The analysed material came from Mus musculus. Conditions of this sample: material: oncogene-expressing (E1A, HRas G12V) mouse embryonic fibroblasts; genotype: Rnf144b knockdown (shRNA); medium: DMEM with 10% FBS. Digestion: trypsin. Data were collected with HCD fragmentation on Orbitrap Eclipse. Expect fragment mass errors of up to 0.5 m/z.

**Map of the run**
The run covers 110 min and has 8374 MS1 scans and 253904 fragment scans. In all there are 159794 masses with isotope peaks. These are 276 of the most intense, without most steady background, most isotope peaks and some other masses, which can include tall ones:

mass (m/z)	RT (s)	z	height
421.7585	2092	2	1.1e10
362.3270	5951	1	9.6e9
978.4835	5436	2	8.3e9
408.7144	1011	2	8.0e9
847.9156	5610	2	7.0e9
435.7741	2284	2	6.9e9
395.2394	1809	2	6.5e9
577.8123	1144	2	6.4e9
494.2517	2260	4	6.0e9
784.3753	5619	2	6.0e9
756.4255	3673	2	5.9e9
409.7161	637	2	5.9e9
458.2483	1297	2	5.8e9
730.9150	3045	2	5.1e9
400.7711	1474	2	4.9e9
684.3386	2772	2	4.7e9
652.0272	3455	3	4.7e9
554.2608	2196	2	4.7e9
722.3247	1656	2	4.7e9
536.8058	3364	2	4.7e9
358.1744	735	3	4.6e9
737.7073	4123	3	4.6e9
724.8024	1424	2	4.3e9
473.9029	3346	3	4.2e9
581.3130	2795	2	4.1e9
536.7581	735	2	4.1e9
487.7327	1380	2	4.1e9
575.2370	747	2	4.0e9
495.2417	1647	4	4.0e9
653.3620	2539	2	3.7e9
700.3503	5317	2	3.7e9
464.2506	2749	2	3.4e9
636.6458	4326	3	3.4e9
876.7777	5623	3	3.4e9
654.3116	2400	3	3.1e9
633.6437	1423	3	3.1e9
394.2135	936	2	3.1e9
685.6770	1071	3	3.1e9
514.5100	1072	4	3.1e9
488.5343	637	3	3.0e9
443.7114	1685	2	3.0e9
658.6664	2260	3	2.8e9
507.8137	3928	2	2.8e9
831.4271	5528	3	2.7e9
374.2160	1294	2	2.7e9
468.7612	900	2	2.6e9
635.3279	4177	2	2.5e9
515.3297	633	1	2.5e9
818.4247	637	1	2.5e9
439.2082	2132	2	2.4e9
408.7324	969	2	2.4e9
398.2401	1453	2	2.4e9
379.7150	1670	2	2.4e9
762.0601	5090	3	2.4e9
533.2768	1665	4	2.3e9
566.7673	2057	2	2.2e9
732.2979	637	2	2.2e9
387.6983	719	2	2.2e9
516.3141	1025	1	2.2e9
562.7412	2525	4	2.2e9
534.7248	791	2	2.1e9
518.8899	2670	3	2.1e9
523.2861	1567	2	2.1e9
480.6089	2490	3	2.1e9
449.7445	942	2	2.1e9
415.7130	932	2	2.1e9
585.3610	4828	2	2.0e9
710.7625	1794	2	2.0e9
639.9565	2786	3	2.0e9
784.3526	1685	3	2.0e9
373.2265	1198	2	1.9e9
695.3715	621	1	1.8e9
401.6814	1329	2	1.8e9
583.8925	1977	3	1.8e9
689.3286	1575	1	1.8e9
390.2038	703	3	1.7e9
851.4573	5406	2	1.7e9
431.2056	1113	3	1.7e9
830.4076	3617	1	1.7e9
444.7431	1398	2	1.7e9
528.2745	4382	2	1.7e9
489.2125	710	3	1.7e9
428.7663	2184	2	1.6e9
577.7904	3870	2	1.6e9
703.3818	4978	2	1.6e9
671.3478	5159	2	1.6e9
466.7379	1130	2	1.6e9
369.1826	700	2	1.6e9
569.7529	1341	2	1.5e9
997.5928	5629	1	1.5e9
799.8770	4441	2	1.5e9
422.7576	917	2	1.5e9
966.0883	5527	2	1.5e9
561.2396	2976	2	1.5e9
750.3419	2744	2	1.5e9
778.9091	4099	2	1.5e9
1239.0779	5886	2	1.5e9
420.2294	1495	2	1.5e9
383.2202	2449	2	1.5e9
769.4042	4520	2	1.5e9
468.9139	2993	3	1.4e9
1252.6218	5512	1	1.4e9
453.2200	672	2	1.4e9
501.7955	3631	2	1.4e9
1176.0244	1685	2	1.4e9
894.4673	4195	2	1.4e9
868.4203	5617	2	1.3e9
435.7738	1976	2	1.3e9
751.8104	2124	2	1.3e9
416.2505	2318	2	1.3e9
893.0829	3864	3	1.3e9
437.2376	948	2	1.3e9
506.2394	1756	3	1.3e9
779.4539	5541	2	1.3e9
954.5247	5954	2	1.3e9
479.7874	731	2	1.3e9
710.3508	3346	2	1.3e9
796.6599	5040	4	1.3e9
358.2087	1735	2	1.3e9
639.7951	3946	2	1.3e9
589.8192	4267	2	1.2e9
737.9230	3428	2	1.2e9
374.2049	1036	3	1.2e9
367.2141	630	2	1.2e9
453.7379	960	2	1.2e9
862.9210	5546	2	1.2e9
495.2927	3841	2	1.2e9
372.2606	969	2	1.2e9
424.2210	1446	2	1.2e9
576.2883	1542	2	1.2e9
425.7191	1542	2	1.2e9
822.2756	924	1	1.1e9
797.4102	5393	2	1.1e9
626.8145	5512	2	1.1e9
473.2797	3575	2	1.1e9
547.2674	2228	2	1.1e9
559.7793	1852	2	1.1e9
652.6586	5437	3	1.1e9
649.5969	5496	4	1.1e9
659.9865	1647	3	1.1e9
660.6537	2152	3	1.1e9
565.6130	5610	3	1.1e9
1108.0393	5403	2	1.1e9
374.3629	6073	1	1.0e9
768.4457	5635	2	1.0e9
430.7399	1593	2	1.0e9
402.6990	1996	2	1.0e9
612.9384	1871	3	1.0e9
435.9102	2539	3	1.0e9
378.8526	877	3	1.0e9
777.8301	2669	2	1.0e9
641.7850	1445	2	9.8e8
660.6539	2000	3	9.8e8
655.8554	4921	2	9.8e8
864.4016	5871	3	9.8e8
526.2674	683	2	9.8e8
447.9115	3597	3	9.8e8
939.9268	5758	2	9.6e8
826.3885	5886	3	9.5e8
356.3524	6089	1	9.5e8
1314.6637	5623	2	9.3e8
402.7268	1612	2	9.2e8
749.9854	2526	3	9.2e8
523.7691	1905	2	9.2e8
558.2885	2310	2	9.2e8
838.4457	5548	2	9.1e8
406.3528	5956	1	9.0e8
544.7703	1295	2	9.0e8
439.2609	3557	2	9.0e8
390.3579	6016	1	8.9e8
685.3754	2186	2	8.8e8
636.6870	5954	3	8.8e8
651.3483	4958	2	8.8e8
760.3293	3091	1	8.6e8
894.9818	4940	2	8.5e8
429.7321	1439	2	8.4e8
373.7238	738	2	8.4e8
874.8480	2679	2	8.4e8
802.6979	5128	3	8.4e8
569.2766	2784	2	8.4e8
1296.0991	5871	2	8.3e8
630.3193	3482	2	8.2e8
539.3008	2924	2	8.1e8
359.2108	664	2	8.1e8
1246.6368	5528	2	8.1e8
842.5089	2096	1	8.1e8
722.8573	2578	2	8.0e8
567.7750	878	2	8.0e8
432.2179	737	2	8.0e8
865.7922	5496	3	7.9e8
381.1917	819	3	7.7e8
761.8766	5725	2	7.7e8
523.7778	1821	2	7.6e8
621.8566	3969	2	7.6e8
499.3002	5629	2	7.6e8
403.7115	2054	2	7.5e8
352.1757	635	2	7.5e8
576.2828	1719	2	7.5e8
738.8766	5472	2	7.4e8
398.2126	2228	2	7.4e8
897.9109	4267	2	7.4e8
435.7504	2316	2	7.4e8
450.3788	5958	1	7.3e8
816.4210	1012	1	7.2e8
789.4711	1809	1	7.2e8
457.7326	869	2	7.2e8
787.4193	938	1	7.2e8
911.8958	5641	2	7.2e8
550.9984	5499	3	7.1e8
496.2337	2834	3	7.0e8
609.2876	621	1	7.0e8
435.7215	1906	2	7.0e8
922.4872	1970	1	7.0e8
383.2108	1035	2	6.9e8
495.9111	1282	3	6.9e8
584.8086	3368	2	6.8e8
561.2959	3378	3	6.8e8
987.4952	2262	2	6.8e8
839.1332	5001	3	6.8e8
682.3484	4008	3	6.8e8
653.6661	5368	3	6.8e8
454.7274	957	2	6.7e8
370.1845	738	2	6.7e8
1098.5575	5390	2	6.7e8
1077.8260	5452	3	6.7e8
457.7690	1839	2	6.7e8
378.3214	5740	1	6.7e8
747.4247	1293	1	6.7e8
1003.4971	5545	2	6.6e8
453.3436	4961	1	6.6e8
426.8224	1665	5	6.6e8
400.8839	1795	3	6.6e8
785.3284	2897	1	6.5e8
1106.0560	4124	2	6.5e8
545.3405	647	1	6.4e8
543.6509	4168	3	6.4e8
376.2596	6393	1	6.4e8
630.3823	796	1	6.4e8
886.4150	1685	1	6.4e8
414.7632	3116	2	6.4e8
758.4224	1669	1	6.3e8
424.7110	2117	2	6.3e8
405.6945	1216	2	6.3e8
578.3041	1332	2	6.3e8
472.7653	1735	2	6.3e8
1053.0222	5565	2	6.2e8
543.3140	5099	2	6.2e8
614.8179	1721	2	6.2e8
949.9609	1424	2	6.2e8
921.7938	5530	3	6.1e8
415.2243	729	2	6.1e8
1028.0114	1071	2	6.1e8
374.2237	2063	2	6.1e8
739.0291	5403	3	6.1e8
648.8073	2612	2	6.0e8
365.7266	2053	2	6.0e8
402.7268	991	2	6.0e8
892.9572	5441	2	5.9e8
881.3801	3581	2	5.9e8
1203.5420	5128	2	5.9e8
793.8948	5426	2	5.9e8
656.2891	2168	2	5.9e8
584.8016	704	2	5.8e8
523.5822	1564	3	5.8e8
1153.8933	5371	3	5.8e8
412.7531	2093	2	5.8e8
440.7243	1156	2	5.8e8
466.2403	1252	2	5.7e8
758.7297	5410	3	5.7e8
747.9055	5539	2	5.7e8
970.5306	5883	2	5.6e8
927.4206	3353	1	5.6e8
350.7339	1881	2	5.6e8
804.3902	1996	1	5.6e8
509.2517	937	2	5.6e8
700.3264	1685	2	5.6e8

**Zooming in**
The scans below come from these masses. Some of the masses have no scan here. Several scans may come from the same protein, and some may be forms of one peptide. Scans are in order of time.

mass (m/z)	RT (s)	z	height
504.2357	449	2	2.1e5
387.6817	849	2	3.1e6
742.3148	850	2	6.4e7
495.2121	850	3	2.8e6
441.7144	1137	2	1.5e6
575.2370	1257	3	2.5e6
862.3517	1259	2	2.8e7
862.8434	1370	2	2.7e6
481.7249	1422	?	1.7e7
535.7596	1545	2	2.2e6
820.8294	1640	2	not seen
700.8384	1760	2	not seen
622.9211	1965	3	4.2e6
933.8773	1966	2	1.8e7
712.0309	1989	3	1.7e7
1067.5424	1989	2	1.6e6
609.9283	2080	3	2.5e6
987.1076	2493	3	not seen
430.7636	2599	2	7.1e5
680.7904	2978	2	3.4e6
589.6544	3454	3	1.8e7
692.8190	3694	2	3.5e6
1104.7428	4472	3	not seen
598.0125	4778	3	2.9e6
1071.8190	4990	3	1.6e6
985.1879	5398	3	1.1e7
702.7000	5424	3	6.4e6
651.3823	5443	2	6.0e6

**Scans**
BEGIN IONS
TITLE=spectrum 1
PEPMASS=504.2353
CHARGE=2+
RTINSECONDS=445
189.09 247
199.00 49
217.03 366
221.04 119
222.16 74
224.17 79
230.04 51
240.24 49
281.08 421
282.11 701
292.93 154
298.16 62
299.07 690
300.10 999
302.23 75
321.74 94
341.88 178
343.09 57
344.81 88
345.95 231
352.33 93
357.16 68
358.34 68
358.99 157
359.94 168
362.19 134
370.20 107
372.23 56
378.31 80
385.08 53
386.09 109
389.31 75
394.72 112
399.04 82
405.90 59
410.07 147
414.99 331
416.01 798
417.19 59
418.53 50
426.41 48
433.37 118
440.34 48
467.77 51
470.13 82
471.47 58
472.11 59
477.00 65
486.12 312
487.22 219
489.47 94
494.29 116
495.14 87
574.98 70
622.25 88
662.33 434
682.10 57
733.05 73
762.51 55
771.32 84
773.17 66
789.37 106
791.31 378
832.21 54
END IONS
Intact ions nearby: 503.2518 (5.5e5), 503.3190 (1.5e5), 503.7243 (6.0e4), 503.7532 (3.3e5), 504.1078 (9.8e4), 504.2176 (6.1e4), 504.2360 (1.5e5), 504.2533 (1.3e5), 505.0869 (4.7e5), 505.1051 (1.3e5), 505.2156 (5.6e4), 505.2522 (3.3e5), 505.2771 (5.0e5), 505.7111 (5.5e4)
Assigned peaks: 362.19 [y3 +SQK], 662.33 [y7], 791.31 [y8 +E], 217.03 [b2 +SE], 345.95 [b3 +E], 199.00 [b2-H2O], 414.99 [b4-H2O], 486.12 [b5-H2O], 189.09 [a2], 433.37 [y4 or b4]
Peptide call: SEESAAASQK - secure

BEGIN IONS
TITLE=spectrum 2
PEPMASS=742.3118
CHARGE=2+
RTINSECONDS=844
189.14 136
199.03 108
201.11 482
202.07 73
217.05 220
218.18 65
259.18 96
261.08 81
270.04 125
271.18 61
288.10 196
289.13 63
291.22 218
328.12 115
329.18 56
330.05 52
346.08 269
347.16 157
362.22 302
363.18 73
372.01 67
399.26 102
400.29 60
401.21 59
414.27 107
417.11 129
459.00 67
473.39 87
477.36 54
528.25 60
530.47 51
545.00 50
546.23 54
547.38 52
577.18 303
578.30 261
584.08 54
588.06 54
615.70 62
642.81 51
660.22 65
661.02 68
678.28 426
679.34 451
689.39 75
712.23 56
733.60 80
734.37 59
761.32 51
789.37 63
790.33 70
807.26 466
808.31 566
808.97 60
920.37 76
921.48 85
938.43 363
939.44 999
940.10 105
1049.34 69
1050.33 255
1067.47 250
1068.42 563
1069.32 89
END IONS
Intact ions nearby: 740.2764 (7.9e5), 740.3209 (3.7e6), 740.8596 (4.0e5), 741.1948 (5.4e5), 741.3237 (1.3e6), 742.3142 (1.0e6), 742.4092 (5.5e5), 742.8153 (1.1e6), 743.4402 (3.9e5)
Assigned peaks: 291.22 [y3 +GSK], 362.22 [y4 +A], 577.18 [y6 +SQ], 678.28 [y7 +T], 807.26 [y8 +E], 938.43 [y9 +M], 1067.47 [y10 +E], 201.11 [b2 +AE], 288.10 [b3 +S], 417.11 [b4 +E], 546.23 [b5 +E], 217.05 [y2-NH3], 789.37 [y8-H2O], 790.33 [y8-NH3], 920.37 [y9-H2O], 921.48 [y9-NH3], 1050.33 [y10-NH3], 270.04 [b3-H2O], 399.26 [b4-H2O], 528.25 [b5-H2O], 733.60 [prec-H2O 2+], 363.18 [y4 iso1]
Peptide call: AESEEMETSQAGSK - secure

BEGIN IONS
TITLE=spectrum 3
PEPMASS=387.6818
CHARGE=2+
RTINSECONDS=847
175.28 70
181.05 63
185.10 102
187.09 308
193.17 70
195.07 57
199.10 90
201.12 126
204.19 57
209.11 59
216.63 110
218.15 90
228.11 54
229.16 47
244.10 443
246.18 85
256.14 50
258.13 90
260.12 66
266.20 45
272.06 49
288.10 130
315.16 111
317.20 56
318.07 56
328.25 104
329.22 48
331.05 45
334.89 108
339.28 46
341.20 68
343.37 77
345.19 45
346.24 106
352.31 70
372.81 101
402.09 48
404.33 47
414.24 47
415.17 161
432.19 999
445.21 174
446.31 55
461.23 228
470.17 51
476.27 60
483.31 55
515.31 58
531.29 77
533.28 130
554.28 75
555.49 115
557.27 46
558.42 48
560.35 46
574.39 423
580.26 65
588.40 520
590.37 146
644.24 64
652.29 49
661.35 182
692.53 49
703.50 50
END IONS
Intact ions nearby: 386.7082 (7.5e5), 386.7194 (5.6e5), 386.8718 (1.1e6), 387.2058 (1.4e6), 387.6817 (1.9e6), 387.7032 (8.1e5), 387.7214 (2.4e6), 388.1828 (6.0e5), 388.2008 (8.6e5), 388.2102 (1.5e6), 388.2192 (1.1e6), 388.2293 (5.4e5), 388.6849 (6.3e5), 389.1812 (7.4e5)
Assigned peaks: 432.19 [y3 +PC[Carbamidomethyl]R], 531.29 [y4 +V], 588.40 [y5 +G], 187.09 [b2 +DA], 244.10 [b3 +G], 414.24 [y3-H2O], 415.17 [y3-NH3], 315.16 [a4]
Peptide call: DAGVPC[Carbamidomethyl]R - probable

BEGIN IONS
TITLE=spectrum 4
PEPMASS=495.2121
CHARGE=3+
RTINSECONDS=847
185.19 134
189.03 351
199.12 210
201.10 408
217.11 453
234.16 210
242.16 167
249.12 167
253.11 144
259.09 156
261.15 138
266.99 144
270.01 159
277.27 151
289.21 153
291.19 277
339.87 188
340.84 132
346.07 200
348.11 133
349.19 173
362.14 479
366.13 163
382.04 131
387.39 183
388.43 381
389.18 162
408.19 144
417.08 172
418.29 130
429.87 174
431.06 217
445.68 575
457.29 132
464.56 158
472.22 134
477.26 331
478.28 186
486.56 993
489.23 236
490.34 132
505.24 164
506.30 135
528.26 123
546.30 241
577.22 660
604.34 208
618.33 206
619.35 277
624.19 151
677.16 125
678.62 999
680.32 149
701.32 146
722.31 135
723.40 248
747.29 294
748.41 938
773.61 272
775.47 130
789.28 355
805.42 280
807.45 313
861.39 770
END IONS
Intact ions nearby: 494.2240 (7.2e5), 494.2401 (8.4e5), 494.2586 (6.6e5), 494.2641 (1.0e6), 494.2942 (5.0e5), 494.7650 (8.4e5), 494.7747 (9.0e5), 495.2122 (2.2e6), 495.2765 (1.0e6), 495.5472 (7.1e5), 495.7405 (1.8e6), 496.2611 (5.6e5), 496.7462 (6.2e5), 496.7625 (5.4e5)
The same neutral mass as scan 2, at another charge and at about the same time. Shared peaks include that scan's b2, b4, b5, y3, y4, y6 and y8.
Assigned peaks: 234.16 [y2 +SK], 291.19 [y3 +G], 362.14 [y4 +A], 577.22 [y6 +SQ], 339.87 [y7 2+ +T], 807.45 [y8 +E], 201.10 [b2 +AE], 417.08 [b4 +SE], 546.30 [b5 +E], 677.16 [b6 +M], 472.22 [y5-H2O], 528.26 [b5-H2O]
Peptide call: AESEEMETSQAGSK - secure

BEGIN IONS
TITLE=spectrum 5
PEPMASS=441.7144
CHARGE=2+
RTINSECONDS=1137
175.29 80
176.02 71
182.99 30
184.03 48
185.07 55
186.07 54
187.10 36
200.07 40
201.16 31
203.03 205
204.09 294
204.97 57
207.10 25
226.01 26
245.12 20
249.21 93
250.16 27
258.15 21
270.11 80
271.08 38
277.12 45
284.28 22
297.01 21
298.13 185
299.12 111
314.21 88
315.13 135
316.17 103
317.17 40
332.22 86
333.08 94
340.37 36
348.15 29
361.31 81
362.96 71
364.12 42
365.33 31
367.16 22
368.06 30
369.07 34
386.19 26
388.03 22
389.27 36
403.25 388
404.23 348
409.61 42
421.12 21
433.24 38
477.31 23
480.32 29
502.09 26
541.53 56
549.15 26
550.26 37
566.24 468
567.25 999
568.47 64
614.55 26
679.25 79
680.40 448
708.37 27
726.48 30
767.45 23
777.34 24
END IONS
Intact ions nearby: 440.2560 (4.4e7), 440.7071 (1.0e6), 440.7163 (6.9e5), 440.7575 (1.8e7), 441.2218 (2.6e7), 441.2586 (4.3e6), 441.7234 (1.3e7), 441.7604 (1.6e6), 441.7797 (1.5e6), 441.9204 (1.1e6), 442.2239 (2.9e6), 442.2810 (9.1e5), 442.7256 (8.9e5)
Assigned peaks: 204.09 [y2 +GK], 317.17 [y3 +I], 480.32 [y4 +Y], 567.25 [y5 +S], 403.25 [b4], 566.24 [b5 +Y], 679.25 [b6 +I], 550.26 [y5-NH3], 298.13 [b3-H2O]
Peptide call: EGESYIGK - probable

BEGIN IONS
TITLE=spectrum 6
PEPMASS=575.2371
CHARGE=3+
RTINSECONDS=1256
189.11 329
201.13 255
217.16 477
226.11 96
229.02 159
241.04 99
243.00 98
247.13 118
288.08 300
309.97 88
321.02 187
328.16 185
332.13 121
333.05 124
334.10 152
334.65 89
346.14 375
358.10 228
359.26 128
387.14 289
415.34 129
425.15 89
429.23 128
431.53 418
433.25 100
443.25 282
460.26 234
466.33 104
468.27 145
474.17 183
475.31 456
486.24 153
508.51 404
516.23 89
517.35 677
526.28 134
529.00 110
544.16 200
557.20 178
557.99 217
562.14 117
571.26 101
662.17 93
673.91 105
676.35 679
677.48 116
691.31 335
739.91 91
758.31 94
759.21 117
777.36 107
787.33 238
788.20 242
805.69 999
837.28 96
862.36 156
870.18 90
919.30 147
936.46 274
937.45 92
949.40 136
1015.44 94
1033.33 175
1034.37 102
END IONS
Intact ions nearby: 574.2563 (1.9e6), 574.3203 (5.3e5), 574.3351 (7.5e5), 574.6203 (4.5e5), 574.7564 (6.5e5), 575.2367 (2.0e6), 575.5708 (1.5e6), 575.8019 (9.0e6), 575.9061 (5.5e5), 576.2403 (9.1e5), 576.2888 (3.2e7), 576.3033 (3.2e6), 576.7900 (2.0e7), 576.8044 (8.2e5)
Assigned peaks: 332.13 [y3 +NAK], 460.26 [y4 +Q], 288.08 [y5 2+ +D], 676.35 [y6 +T], 936.46 [y8 +ME], 517.35 [y9 2+ +P], 217.16 [b2 +SE], 346.14 [b3 +E], 433.25 [b4 +S], 562.14 [b5 +E], 691.31 [b6 +E], 919.30 [b8 +PM], 201.13 [y2-NH3], 443.25 [y4-NH3], 328.16 [b3-H2O], 189.11 [a2], 677.48 [y6 iso1], 937.45 [y8 iso1]
Peptide call: SEESEEPMETDQNAK - secure

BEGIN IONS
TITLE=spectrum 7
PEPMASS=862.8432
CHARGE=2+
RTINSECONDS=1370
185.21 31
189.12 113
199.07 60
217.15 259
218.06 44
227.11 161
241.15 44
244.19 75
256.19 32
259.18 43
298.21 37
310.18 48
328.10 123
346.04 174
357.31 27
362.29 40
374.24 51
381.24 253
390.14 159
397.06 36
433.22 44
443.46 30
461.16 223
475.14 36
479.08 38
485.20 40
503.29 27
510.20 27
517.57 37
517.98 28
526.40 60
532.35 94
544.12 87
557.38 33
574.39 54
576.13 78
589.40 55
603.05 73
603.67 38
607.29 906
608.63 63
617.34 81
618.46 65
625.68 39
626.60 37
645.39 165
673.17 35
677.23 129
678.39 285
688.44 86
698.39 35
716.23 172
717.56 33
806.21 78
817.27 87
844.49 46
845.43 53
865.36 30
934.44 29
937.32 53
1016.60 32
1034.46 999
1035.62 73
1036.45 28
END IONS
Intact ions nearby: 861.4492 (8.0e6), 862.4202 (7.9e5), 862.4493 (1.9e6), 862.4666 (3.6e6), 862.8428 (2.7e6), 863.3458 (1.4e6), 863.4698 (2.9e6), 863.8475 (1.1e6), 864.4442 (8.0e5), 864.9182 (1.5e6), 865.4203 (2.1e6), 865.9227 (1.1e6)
Relative to scan 6, this peptide measures about 0.98 Da heavier. The peaks in common include that scan's b2, b3 and b4.
Assigned peaks: 461.16 [y4], 576.13 [y5 +D], 677.23 [y6 +T], 806.21 [y7 +E], 937.32 [y8 +M], 1034.46 [y9 +P], 217.15 [b2 +SE], 346.04 [b3 +E], 433.22 [b4 +S], 199.07 [b2-H2O], 328.10 [b3-H2O], 544.12 [b5-H2O], 673.17 [b6-H2O], 189.12 [a2], 1035.62 [y9 iso1]
Peptide call: SEESEEPMETDQN[Deamidated]AK - probable or SEESEEPMETDQ[Deamidated]NAK - outside chance

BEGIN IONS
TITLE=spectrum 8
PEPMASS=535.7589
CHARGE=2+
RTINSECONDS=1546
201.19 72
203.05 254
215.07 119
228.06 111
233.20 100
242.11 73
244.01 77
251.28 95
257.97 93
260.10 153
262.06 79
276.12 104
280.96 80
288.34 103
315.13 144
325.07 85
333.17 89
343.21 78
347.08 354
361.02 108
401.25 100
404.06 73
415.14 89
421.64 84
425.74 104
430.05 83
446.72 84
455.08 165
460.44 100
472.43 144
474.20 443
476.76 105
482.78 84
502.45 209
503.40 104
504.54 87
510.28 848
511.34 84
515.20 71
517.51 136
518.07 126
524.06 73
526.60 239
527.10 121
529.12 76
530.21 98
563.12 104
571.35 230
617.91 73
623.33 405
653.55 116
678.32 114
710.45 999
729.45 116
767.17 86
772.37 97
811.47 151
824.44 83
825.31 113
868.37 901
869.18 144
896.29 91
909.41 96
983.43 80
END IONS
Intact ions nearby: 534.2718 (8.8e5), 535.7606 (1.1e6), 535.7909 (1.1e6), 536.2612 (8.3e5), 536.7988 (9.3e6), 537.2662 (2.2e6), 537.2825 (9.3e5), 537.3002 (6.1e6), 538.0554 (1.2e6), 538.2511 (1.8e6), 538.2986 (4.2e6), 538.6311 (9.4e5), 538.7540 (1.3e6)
Assigned peaks: 276.12 [y2 +TR], 347.08 [y3 +A], 510.28 [y4 +Y], 623.33 [y5 +L], 710.45 [y6 +S], 811.47 [y7 +T], 868.37 [y8 +G], 983.43 [y9 +D], 203.05 [b2 +SD], 260.10 [b3 +G], 361.02 [b4 +T], 242.11 [b3-H2O], 343.21 [b4-H2O], 333.17 [a4], 511.34 [y4 iso1], 869.18 [y8 iso1]
Peptide call: SDGTSLYATR - secure

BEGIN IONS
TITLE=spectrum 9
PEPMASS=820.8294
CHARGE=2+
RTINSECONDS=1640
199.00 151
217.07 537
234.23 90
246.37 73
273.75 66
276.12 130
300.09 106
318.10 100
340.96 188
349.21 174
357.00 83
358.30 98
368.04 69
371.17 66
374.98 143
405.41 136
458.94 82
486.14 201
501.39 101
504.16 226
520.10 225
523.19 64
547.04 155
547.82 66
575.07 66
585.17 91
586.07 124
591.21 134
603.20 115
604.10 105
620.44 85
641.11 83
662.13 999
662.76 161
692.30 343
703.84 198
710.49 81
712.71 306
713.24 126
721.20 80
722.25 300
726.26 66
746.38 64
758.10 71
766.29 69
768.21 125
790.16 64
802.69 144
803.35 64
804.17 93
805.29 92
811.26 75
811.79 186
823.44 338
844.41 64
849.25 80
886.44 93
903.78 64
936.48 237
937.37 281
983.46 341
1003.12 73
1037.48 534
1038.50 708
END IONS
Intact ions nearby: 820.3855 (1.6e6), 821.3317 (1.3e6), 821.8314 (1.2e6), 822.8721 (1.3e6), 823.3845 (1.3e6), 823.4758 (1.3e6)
Assigned peaks: 276.12 [y2 +TR], 405.41 [y3 +E], 520.10 [y4 +D], 591.21 [y5 +A], 692.30 [y6 +T], 823.44 [y7 +M], 983.46 [y8 +C[Carbamidomethyl]], 662.13 [y11 2+ +PDQ], 712.71 [y12 2+ +T], 217.07 [b2 +SE], 318.10 [b3 +T], 199.00 [b2-H2O], 300.09 [b3-H2O], 641.11 [b6-NH3], 811.79 [prec-H2O 2+]
Peptide call: SETPDQC[Carbamidomethyl]MTADETR - secure

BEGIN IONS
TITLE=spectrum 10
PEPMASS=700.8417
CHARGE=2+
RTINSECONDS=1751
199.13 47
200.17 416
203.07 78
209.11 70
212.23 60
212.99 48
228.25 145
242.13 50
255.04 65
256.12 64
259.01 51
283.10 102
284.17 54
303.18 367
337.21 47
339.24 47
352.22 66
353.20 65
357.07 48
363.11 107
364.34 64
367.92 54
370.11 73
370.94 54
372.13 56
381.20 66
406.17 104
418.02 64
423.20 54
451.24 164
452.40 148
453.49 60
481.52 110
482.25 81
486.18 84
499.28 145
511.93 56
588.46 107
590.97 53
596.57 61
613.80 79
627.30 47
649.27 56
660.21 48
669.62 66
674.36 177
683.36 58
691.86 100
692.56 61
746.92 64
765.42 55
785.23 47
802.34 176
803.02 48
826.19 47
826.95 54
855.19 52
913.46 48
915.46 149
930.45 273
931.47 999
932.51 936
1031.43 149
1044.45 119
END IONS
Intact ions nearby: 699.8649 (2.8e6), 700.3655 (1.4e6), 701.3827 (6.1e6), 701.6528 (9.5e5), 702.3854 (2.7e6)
Assigned peaks: 303.18 [y2 +QR], 674.36 [y5 +QQN[Deamidated]], 802.34 [y6 +Q], 915.46 [y7 +L], 1044.45 [y8 +E], 228.25 [b2 +NI], 357.07 [b3 +E], 486.18 [b4 +E], 339.24 [b3-H2O], 200.17 [a2], 691.86 [prec-H2O 2+]
Peptide call: NIEELQQQN[Deamidated]QR - probable

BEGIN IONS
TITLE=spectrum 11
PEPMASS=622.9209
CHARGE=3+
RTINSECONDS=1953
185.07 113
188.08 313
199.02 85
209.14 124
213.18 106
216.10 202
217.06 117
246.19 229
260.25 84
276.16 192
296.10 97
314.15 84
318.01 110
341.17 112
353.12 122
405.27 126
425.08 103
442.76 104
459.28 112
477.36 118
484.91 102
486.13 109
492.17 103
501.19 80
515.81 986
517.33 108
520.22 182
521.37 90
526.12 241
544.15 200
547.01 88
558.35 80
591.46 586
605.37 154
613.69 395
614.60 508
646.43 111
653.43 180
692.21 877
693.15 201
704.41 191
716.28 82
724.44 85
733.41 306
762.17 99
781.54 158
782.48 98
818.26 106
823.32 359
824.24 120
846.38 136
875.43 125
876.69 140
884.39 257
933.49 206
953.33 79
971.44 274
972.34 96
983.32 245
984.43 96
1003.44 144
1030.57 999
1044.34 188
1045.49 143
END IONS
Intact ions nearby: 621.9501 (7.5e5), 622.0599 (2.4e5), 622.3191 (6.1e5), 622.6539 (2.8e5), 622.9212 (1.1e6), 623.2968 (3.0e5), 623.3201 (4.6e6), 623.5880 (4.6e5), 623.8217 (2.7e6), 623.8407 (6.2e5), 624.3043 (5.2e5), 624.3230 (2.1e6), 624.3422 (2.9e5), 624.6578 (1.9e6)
Against scan 9, the neutral mass is about 226.10 Da heavier. Shared peaks include scan 9's y2, y3, y4, y6, y7 and y8. Moved by the same mass: that scan's b3 to 544.15 (b5 here).
Assigned peaks: 276.16 [y2 +TR], 405.27 [y3 +E], 520.22 [y4 +D], 692.21 [y6 +TA], 823.32 [y7 +M], 983.32 [y8 +C[Carbamidomethyl]], 492.17 [y8 2+], 613.69 [y10 2+ +DQ], 314.15 [b3 +EPS], 544.15 [b5 +ET], 884.39 [b8 +PDQ], 442.76 [b8 2+], 1044.34 [b9 +C[Carbamidomethyl]], 425.08 [b4-H2O], 199.02 [a2], 296.10 [b3-H2O or y5 2+], 693.15 [y6 iso1], 824.24 [y7 iso1], 984.43 [y8 iso1], 1045.49 [b9 iso1]
Peptide call: EPSETPDQC[Carbamidomethyl]MTADETR - secure

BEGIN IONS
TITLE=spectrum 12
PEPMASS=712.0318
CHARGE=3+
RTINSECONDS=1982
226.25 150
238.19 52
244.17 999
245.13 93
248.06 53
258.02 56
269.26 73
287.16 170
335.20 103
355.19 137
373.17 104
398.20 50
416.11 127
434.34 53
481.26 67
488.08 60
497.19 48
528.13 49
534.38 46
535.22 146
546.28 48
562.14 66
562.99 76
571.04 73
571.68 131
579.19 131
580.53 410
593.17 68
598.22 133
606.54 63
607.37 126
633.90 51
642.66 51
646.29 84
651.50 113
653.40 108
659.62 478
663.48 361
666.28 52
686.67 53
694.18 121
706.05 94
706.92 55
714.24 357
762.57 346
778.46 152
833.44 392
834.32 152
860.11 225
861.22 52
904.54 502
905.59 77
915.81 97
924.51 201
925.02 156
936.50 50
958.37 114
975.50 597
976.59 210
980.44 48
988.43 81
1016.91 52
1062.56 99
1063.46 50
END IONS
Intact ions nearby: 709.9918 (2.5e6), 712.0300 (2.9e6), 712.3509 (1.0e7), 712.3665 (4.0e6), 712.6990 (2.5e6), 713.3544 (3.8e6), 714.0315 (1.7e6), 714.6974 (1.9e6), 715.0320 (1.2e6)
Assigned peaks: 248.06 [y2 +TK], 335.20 [y3 +S], 434.34 [y4 +V], 535.22 [y5 +T], 663.48 [y6 +Q], 762.57 [y7 +V], 833.44 [y8 +A], 904.54 [y9 +A], 975.50 [y10 +A], 1062.56 [y11 +S], 714.24 [y15 2+], 778.46 [y16 2+ +K], 860.11 [y17 2+ +Y], 924.51 [y18 2+ +E], 988.43 [y19 2+ +Q], 659.62 [y19 3+], 287.16 [b3 +TGQ], 416.11 [b4 +E], 579.19 [b5 +Y], 651.50 [b13 2+], 646.29 [y6-NH3], 398.20 [b4-H2O], 562.14 [b5-NH3], 958.37 [b9-NH3], 580.53 [y12 2+ or b11 2+], 834.32 [y8 iso1], 905.59 [y9 iso1], 976.59 [y10 iso1], 1063.46 [y11 iso1]
Peptide call: TGQEYKPGNPSAAAVQTVSTK - secure

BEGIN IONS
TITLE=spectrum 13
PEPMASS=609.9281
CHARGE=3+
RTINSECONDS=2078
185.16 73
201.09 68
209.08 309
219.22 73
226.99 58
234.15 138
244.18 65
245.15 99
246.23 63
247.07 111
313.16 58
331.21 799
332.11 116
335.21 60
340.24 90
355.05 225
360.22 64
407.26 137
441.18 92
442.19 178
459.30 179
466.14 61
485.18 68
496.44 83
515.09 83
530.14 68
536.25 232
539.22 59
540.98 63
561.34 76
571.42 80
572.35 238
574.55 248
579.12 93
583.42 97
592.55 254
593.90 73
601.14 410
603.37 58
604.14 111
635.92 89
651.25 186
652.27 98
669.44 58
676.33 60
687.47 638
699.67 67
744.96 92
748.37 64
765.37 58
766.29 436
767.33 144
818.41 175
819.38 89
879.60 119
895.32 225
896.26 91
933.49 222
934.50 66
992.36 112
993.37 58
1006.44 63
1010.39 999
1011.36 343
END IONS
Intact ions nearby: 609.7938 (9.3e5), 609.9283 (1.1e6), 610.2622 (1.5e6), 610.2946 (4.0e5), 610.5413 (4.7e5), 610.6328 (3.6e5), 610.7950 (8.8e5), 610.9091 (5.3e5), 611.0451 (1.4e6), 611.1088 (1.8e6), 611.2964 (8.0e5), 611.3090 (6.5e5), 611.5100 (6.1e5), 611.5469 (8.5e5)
Assigned peaks: 234.15 [y2 +SK], 331.21 [y3 +P], 459.30 [y4 +Q], 572.35 [y5 +L], 687.47 [y6 +D], 818.41 [y7 +M], 933.49 [y8 +D], 244.18 [b2 +RS], 407.26 [b3 +Y], 536.25 [b4 +E], 651.25 [b5 +D], 766.29 [b6 +D], 895.32 [b7 +E], 1010.39 [b8 +D], 571.42 [b9 2+ +M], 313.16 [y3-H2O], 441.18 [y4-H2O], 442.19 [y4-NH3], 669.44 [y6-H2O], 748.37 [b6-H2O], 992.36 [b8-H2O], 676.33 [b11-H2O 2+], 604.14 [prec-H2O 3+], 652.27 [b5 iso1], 767.33 [b6 iso1], 819.38 [y7 iso1], 896.26 [b7 iso1], 934.50 [y8 iso1], 1011.36 [b8 iso1]
Peptide call: RSYEDDEDMDLQPSK - secure

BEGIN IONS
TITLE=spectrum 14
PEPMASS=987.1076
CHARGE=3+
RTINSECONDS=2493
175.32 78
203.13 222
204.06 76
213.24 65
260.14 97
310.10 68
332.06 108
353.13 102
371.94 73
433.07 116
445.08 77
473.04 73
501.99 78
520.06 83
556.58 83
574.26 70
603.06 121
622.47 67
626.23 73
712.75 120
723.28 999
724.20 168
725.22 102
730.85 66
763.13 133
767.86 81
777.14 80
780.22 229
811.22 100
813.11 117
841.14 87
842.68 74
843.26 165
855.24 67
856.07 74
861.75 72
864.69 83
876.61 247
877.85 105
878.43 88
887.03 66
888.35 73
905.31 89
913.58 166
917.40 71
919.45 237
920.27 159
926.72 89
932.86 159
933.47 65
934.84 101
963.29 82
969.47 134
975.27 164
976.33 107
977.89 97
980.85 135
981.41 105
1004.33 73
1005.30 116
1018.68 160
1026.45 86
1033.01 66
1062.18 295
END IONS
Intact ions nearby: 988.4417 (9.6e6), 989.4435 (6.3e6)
Assigned peaks: 260.14 [y2 +LK], 1004.33 [y8], 864.69 [y14 2+], 932.86 [y15 2+ +H], 622.47 [y15 3+], 843.26 [y22 3+], 203.13 [b2 +AM], 332.06 [b3 +E], 433.07 [b4 +T], 520.06 [b5 +S], 878.43 [b16 2+], 934.84 [b17 2+ +I], 888.35 [y7-NH3], 969.47 [b18-H2O 2+], 603.06 [y10 2+ or b6-H2O], 905.31 [y7 or b9-H2O]
Peptide call: AMETSTQSSGDHQEQ[Deamidated]HISVQEMQELK - outside chance or AMETSTQSSGDHQ[Deamidated]EQHISVQEMQELK - outside chance or AMETSTQ[Deamidated]SSGDHQEQHISVQEMQELK - outside chance or AMETSTQSSGDHQEQHISVQ[Deamidated]EMQELK - outside chance

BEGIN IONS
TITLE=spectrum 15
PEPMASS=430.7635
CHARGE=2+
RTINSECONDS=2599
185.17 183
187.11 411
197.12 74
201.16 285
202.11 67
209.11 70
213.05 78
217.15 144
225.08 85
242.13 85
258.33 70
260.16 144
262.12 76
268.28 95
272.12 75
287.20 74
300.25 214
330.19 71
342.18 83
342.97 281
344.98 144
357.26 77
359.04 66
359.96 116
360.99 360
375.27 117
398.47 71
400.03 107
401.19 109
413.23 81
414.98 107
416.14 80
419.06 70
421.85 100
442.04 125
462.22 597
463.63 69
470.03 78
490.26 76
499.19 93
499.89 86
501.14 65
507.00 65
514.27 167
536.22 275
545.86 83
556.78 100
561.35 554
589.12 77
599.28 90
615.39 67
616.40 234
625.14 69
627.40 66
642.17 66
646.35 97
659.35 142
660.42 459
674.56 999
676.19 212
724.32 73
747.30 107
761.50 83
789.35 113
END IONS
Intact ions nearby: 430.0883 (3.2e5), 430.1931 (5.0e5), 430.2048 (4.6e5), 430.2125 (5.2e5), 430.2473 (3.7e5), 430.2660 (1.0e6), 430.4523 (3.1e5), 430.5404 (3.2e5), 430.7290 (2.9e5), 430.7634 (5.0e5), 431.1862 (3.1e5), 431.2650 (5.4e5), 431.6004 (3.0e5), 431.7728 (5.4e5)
Assigned peaks: 262.12 [y2 +SR], 375.27 [y3 +L], 462.22 [y4 +S], 561.35 [y5 +V], 674.56 [y6 +L], 187.11 [b2 +SV], 300.25 [b3 +L], 599.28 [b6 +VSL], 357.26 [y3-H2O], 421.85 [prec-H2O 2+]
Peptide call: SVLVSLSR - secure

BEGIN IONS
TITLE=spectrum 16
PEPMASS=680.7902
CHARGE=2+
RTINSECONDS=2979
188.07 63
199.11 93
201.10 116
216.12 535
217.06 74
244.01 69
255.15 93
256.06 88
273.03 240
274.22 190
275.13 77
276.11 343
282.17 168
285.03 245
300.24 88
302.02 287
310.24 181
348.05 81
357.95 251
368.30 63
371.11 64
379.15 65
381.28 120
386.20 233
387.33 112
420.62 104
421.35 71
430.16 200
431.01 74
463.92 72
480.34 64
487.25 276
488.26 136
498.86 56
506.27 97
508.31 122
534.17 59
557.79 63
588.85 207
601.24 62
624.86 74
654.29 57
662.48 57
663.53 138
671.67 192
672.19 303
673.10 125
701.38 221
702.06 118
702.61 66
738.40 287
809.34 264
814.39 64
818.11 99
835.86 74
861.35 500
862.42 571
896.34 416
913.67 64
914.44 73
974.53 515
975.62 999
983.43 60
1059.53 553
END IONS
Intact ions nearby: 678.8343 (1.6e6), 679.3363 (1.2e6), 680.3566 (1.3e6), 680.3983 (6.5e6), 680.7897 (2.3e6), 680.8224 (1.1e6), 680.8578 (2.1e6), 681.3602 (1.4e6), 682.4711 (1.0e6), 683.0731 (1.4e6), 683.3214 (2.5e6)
Assigned peaks: 379.15 [y3 +TMK], 508.31 [y4 +E], 738.40 [y6 +TE], 809.34 [y7 +A], 896.34 [y8 +S], 1059.53 [y9 +Y], 302.02 [b2 +WD], 534.17 [b4-H2O], 672.19 [prec-H2O 2+]
Peptide call: WDYSATEETMK - secure

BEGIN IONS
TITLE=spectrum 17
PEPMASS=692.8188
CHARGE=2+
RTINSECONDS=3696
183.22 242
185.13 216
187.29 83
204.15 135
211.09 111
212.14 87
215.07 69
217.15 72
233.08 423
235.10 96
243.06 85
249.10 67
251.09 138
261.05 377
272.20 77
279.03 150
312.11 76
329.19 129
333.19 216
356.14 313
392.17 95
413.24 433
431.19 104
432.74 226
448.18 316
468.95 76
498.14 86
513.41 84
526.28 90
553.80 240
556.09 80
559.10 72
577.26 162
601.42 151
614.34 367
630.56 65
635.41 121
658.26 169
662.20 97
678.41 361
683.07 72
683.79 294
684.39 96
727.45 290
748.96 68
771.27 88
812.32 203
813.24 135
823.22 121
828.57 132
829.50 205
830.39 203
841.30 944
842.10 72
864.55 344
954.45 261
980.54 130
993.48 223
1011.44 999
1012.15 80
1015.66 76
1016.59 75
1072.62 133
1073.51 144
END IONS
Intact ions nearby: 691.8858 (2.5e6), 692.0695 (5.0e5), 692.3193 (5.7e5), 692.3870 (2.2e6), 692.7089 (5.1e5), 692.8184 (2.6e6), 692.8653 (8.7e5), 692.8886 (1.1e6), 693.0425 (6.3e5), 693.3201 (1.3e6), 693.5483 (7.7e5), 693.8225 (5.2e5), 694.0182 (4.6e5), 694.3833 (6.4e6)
Assigned peaks: 204.15 [y2 +GK], 333.19 [y3 +E], 448.18 [y4 +N[Deamidated]], 577.26 [y5 +E], 678.41 [y6 +T], 841.30 [y7 +Y], 954.45 [y8 +L], 1011.44 [y9 +G], 261.05 [b2 +EM], 431.19 [b4 +LG], 559.10 [y5-H2O], 468.95 [y8-H2O 2+], 993.48 [y9-H2O], 243.06 [b2-H2O], 356.14 [b3-H2O], 413.24 [b4-H2O], 526.28 [b5-H2O], 233.08 [a2], 683.79 [prec-H2O 2+], 842.10 [y7 iso1]
Peptide call: EMLGLYTEN[Deamidated]EGK - secure

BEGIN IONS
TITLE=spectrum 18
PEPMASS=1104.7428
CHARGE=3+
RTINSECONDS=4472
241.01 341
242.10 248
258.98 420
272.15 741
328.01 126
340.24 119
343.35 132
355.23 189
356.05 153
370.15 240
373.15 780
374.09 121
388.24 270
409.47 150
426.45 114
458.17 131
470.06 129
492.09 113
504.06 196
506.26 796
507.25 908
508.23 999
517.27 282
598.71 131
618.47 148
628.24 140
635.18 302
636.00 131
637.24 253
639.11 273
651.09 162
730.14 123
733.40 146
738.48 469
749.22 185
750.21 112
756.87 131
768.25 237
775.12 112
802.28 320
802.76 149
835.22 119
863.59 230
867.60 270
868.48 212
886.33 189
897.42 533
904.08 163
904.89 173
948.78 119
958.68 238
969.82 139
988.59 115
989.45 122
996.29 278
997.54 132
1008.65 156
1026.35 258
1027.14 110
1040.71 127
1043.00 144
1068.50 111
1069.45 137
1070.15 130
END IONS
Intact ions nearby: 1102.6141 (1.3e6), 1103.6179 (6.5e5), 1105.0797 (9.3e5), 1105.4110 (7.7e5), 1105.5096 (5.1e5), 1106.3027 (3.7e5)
Assigned peaks: 272.15 [y2 +PR], 373.15 [y3 +T], 504.06 [y4 +M], 738.48 [y6 +SF], 996.29 [y8 +EE], 639.11 [b5], 768.25 [b6 +E], 897.42 [b7 +E], 1026.35 [b8 +E], 355.23 [y3-H2O], 492.09 [b4-H2O], 374.09 [y3 iso1]
Peptide call: [Gln->pyro-Glu]-QHC[Carbamidomethyl]TEEEEEEEEEEEEEEEESFMTPR - secure

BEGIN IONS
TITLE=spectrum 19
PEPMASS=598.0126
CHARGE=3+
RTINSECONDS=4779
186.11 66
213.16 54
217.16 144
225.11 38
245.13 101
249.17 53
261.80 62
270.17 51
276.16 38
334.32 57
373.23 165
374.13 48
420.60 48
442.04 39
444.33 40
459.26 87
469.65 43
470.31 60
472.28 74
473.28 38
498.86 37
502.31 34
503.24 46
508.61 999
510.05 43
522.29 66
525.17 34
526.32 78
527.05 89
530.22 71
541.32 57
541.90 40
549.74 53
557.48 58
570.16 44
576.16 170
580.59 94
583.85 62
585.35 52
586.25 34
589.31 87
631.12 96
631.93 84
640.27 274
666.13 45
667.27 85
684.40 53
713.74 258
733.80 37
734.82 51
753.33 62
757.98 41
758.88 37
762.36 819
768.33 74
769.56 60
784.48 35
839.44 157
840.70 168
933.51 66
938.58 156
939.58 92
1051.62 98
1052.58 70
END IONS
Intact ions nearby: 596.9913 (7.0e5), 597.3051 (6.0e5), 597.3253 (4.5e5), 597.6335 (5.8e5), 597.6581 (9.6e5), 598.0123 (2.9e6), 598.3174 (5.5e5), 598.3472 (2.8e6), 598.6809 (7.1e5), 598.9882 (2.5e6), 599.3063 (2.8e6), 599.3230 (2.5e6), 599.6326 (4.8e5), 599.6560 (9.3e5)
Assigned peaks: 459.26 [y4], 530.22 [y5 +A], 667.27 [y6 +H], 768.33 [y7 +T], 839.44 [y8 +A], 938.58 [y9 +V], 1051.62 [y10 +L], 526.32 [y10 2+], 576.16 [y11 2+ +V], 640.27 [y12 2+ +Q], 713.74 [y13 2+ +F], 762.36 [y14 2+ +P], 508.61 [y14 3+], 270.17 [b3 +LGV], 939.58 [y9 iso1], 1052.58 [y10 iso1]
Peptide call: LGVPFQVLVATHAGLNR - secure

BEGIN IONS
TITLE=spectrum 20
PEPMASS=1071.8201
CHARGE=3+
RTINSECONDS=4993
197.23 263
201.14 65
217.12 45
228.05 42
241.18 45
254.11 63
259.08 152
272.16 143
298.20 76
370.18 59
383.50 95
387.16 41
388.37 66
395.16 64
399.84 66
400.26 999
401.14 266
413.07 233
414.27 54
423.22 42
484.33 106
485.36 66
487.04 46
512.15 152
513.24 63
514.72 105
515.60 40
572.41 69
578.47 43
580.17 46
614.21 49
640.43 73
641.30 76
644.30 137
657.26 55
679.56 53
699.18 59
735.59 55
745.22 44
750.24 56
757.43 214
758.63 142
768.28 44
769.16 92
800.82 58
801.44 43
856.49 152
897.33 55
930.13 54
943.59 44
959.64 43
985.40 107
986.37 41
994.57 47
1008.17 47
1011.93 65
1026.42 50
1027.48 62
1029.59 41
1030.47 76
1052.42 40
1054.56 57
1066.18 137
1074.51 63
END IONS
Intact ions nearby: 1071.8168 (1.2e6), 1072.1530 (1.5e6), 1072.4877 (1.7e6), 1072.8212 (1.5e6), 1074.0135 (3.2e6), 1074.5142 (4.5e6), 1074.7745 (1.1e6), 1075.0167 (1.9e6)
Assigned peaks: 400.26 [y3 +PRK], 644.30 [y5 +ED], 757.43 [y6 +I], 856.49 [y7 +V], 985.40 [y8 +E], 930.13 [y15 2+], 994.57 [y16 2+ +E], 197.23 [b2 +PV], 298.20 [b3 +T], 413.07 [b4 +D], 512.15 [b5 +V], 640.43 [b6 +Q], 768.28 [b7 +Q], 897.33 [b8 +E], 1026.42 [b9 +E], 395.16 [b4-H2O], 484.33 [a5 or y8-H2O 2+], 1066.18 [prec-H2O 3+], 401.14 [y3 iso1], 513.24 [b5 iso1], 986.37 [y8 iso1]
Peptide call: PVTDVQQEEEAEEELEDEEEVIEDPRK - secure

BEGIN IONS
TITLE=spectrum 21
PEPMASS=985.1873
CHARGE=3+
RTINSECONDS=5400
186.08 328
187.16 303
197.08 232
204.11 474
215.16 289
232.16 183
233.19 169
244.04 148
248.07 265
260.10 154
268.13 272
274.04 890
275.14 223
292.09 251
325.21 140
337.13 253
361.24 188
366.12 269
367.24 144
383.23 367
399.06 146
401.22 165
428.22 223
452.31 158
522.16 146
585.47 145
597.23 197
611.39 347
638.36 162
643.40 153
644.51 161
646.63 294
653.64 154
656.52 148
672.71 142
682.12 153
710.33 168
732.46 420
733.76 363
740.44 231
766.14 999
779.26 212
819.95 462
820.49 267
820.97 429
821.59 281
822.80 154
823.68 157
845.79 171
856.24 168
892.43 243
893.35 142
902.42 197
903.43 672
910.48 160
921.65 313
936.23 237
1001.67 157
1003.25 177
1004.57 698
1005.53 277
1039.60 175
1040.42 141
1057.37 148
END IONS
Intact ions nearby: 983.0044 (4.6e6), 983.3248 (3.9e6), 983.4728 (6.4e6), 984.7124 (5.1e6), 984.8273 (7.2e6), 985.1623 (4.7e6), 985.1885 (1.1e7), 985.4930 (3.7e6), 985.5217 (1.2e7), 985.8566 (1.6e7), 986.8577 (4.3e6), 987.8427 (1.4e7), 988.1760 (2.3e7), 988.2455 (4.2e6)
Assigned peaks: 248.07 [y2 +TK], 361.24 [y3 +I], 611.39 [y5 +HL], 740.44 [y6 +E], 903.43 [y7 +Y], 1004.57 [y8 +T], 766.14 [y13 2+], 215.16 [b2 +IT], 401.22 [b3 +W], 585.47 [b5 +LA], 902.42 [b8 +EST], 1039.60 [b9 +H], 383.23 [b3-H2O], 1005.53 [y8 iso1], 1040.42 [b9 iso1]
Peptide call: ITWLAESTHALSIPAVC[Carbamidomethyl]VTYEHLITK - secure

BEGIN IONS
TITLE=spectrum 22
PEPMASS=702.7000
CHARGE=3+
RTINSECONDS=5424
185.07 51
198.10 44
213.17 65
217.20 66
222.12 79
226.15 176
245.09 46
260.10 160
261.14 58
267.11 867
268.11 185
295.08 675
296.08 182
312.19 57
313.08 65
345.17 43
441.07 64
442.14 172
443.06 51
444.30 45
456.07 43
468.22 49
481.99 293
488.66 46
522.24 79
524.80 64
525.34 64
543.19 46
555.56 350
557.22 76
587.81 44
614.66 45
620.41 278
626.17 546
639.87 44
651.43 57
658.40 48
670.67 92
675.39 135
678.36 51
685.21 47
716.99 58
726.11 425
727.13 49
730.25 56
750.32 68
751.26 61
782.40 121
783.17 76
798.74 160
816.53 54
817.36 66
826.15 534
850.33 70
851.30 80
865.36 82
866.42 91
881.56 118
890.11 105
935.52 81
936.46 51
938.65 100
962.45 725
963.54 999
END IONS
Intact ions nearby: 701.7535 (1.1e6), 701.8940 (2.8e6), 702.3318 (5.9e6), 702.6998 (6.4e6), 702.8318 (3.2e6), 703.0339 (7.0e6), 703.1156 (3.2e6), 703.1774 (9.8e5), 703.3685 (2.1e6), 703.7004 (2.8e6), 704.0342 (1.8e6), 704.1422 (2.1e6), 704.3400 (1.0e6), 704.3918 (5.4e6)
Assigned peaks: 670.67 [y6], 798.74 [y7 +Q], 935.52 [y8 +H], 675.39 [y12 2+], 726.11 [y13 2+ +T], 782.40 [y14 2+ +I], 826.15 [y15 2+ +S], 890.11 [y16 2+ +Q], 938.65 [y17 2+ +P], 626.17 [y17 3+], 881.56 [b16 2+], 213.17 [b2-H2O], 936.46 [y8 iso1]
Peptide call: DDPQSITADDLHQLLVVAR - secure

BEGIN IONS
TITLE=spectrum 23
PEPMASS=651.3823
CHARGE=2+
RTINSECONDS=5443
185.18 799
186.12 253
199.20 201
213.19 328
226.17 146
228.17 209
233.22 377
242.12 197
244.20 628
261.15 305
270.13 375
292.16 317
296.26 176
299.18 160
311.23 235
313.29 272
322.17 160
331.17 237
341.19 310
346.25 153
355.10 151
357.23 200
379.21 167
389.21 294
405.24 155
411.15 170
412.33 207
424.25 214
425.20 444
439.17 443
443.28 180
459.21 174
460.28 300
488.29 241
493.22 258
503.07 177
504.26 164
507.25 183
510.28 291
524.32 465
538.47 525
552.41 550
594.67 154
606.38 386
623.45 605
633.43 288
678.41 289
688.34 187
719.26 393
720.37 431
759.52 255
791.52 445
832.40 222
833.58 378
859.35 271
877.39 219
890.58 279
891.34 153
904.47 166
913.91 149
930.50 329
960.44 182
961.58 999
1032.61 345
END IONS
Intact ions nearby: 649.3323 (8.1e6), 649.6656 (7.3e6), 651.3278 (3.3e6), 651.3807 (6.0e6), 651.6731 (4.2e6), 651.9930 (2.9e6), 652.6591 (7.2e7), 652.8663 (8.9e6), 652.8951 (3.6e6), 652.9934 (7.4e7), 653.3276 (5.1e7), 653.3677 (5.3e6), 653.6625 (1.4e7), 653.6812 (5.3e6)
Assigned peaks: 322.17 [y2 +FR], 678.41 [y5 +IQD], 791.52 [y6 +I], 890.58 [y7 +V], 961.58 [y8 +A], 1032.61 [y9 +A], 270.13 [b3 +VGL], 341.19 [b4 +A], 412.33 [b5 +A], 606.38 [b7-H2O], 242.12 [a3], 313.29 [a4]
Peptide call: VGLAAVIIQDFR - probable

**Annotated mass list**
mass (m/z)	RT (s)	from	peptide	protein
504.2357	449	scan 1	SEESAAASQK	Tulp3
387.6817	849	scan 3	DAGVPC[Carbamidomethyl]R	Pnkp
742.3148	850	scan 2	AESEEMETSQAGSK	Hspa4
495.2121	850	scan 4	AESEEMETSQAGSK	Hspa4
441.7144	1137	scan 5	EGESYIGK	Tulp3
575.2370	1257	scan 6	SEESEEPMETDQNAK	Hspa4
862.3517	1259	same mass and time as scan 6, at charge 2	SEESEEPMETDQNAK	Hspa4
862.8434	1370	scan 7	SEESEEPMETDQN[Deamidated]AK (site uncertain)	Hspa4
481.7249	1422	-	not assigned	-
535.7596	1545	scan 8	SDGTSLYATR	Rars2
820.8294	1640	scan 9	SETPDQC[Carbamidomethyl]MTADETR	Cd44
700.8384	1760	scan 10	NIEELQQQN[Deamidated]QR	Tpr
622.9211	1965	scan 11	EPSETPDQC[Carbamidomethyl]MTADETR	Cd44
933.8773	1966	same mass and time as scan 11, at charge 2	EPSETPDQC[Carbamidomethyl]MTADETR	Cd44
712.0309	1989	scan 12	TGQEYKPGNPSAAAVQTVSTK	Eprs1
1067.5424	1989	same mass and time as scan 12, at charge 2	TGQEYKPGNPSAAAVQTVSTK	Eprs1
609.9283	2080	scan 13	RSYEDDEDMDLQPSK	Mcmbp
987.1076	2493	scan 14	AMETSTQSSGDHQEQ[Deamidated]HISVQEMQELK (site uncertain)	Tpr
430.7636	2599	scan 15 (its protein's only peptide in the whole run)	SVLVSLSR	Znf800 (rests on one peptide)
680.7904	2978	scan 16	WDYSATEETMK	Dbr1
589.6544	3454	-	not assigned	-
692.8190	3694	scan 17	EMLGLYTEN[Deamidated]EGK	a variant or close relative of Hspa4
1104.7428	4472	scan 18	[Gln->pyro-Glu]-QHC[Carbamidomethyl]TEEEEEEEEEEEEEEEESFMTPR	Ppp4r2
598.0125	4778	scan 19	LGVPFQVLVATHAGLNR	Pnkp
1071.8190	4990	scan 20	PVTDVQQEEEAEEELEDEEEVIEDPRK	Noc3l
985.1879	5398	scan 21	ITWLAESTHALSIPAVC[Carbamidomethyl]VTYEHLITK	Eprs1
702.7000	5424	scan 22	DDPQSITADDLHQLLVVAR	Mcmbp
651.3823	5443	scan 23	VGLAAVIIQDFR	Rars2

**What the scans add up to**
- Scans 1 and 5: 2 peptides of Tubby-related protein 3 (Tulp3, O88413). These scans cover residues 172-181 and 279-286 of its 460 residues.
- Scans 2, 4, 6, 7 and 17: 3 peptides of Heat shock 70 kDa protein 4 (Hspa4, Q61316) or of its close relatives.
- Scans 3 and 19: 2 peptides of Bifunctional polynucleotide phosphatase/kinase (Pnkp, Q9JLV6). These scans cover residues 242-258 and 439-445 of its 522 residues.
- Scans 8 and 23: 2 peptides of Probable arginine--tRNA ligase, mitochondrial (Rars2, Q3U186). These scans cover residues 316-325 and 427-438 of its 578 residues.
- Scans 9 and 11: 2 peptides of CD44 antigen (Cd44, P15379). These scans cover residues 752-767 of its 778 residues.
- Scans 10 and 14: 2 peptides of Nucleoprotein TPR (Tpr, F6ZDS4). These scans cover residues 616-626 and 1529-1554 of its 2431 residues.
- Scans 12 and 21: 2 peptides of Bifunctional glutamate/proline--tRNA ligase (Eprs1, Q8CGC7). These scans cover residues 607-632 and 795-815 of its 1512 residues.
- Scans 13 and 22: 2 peptides of Mini-chromosome maintenance complex-binding protein (Mcmbp, Q8R3C0). These scans cover residues 166-180 and 583-601 of its 642 residues.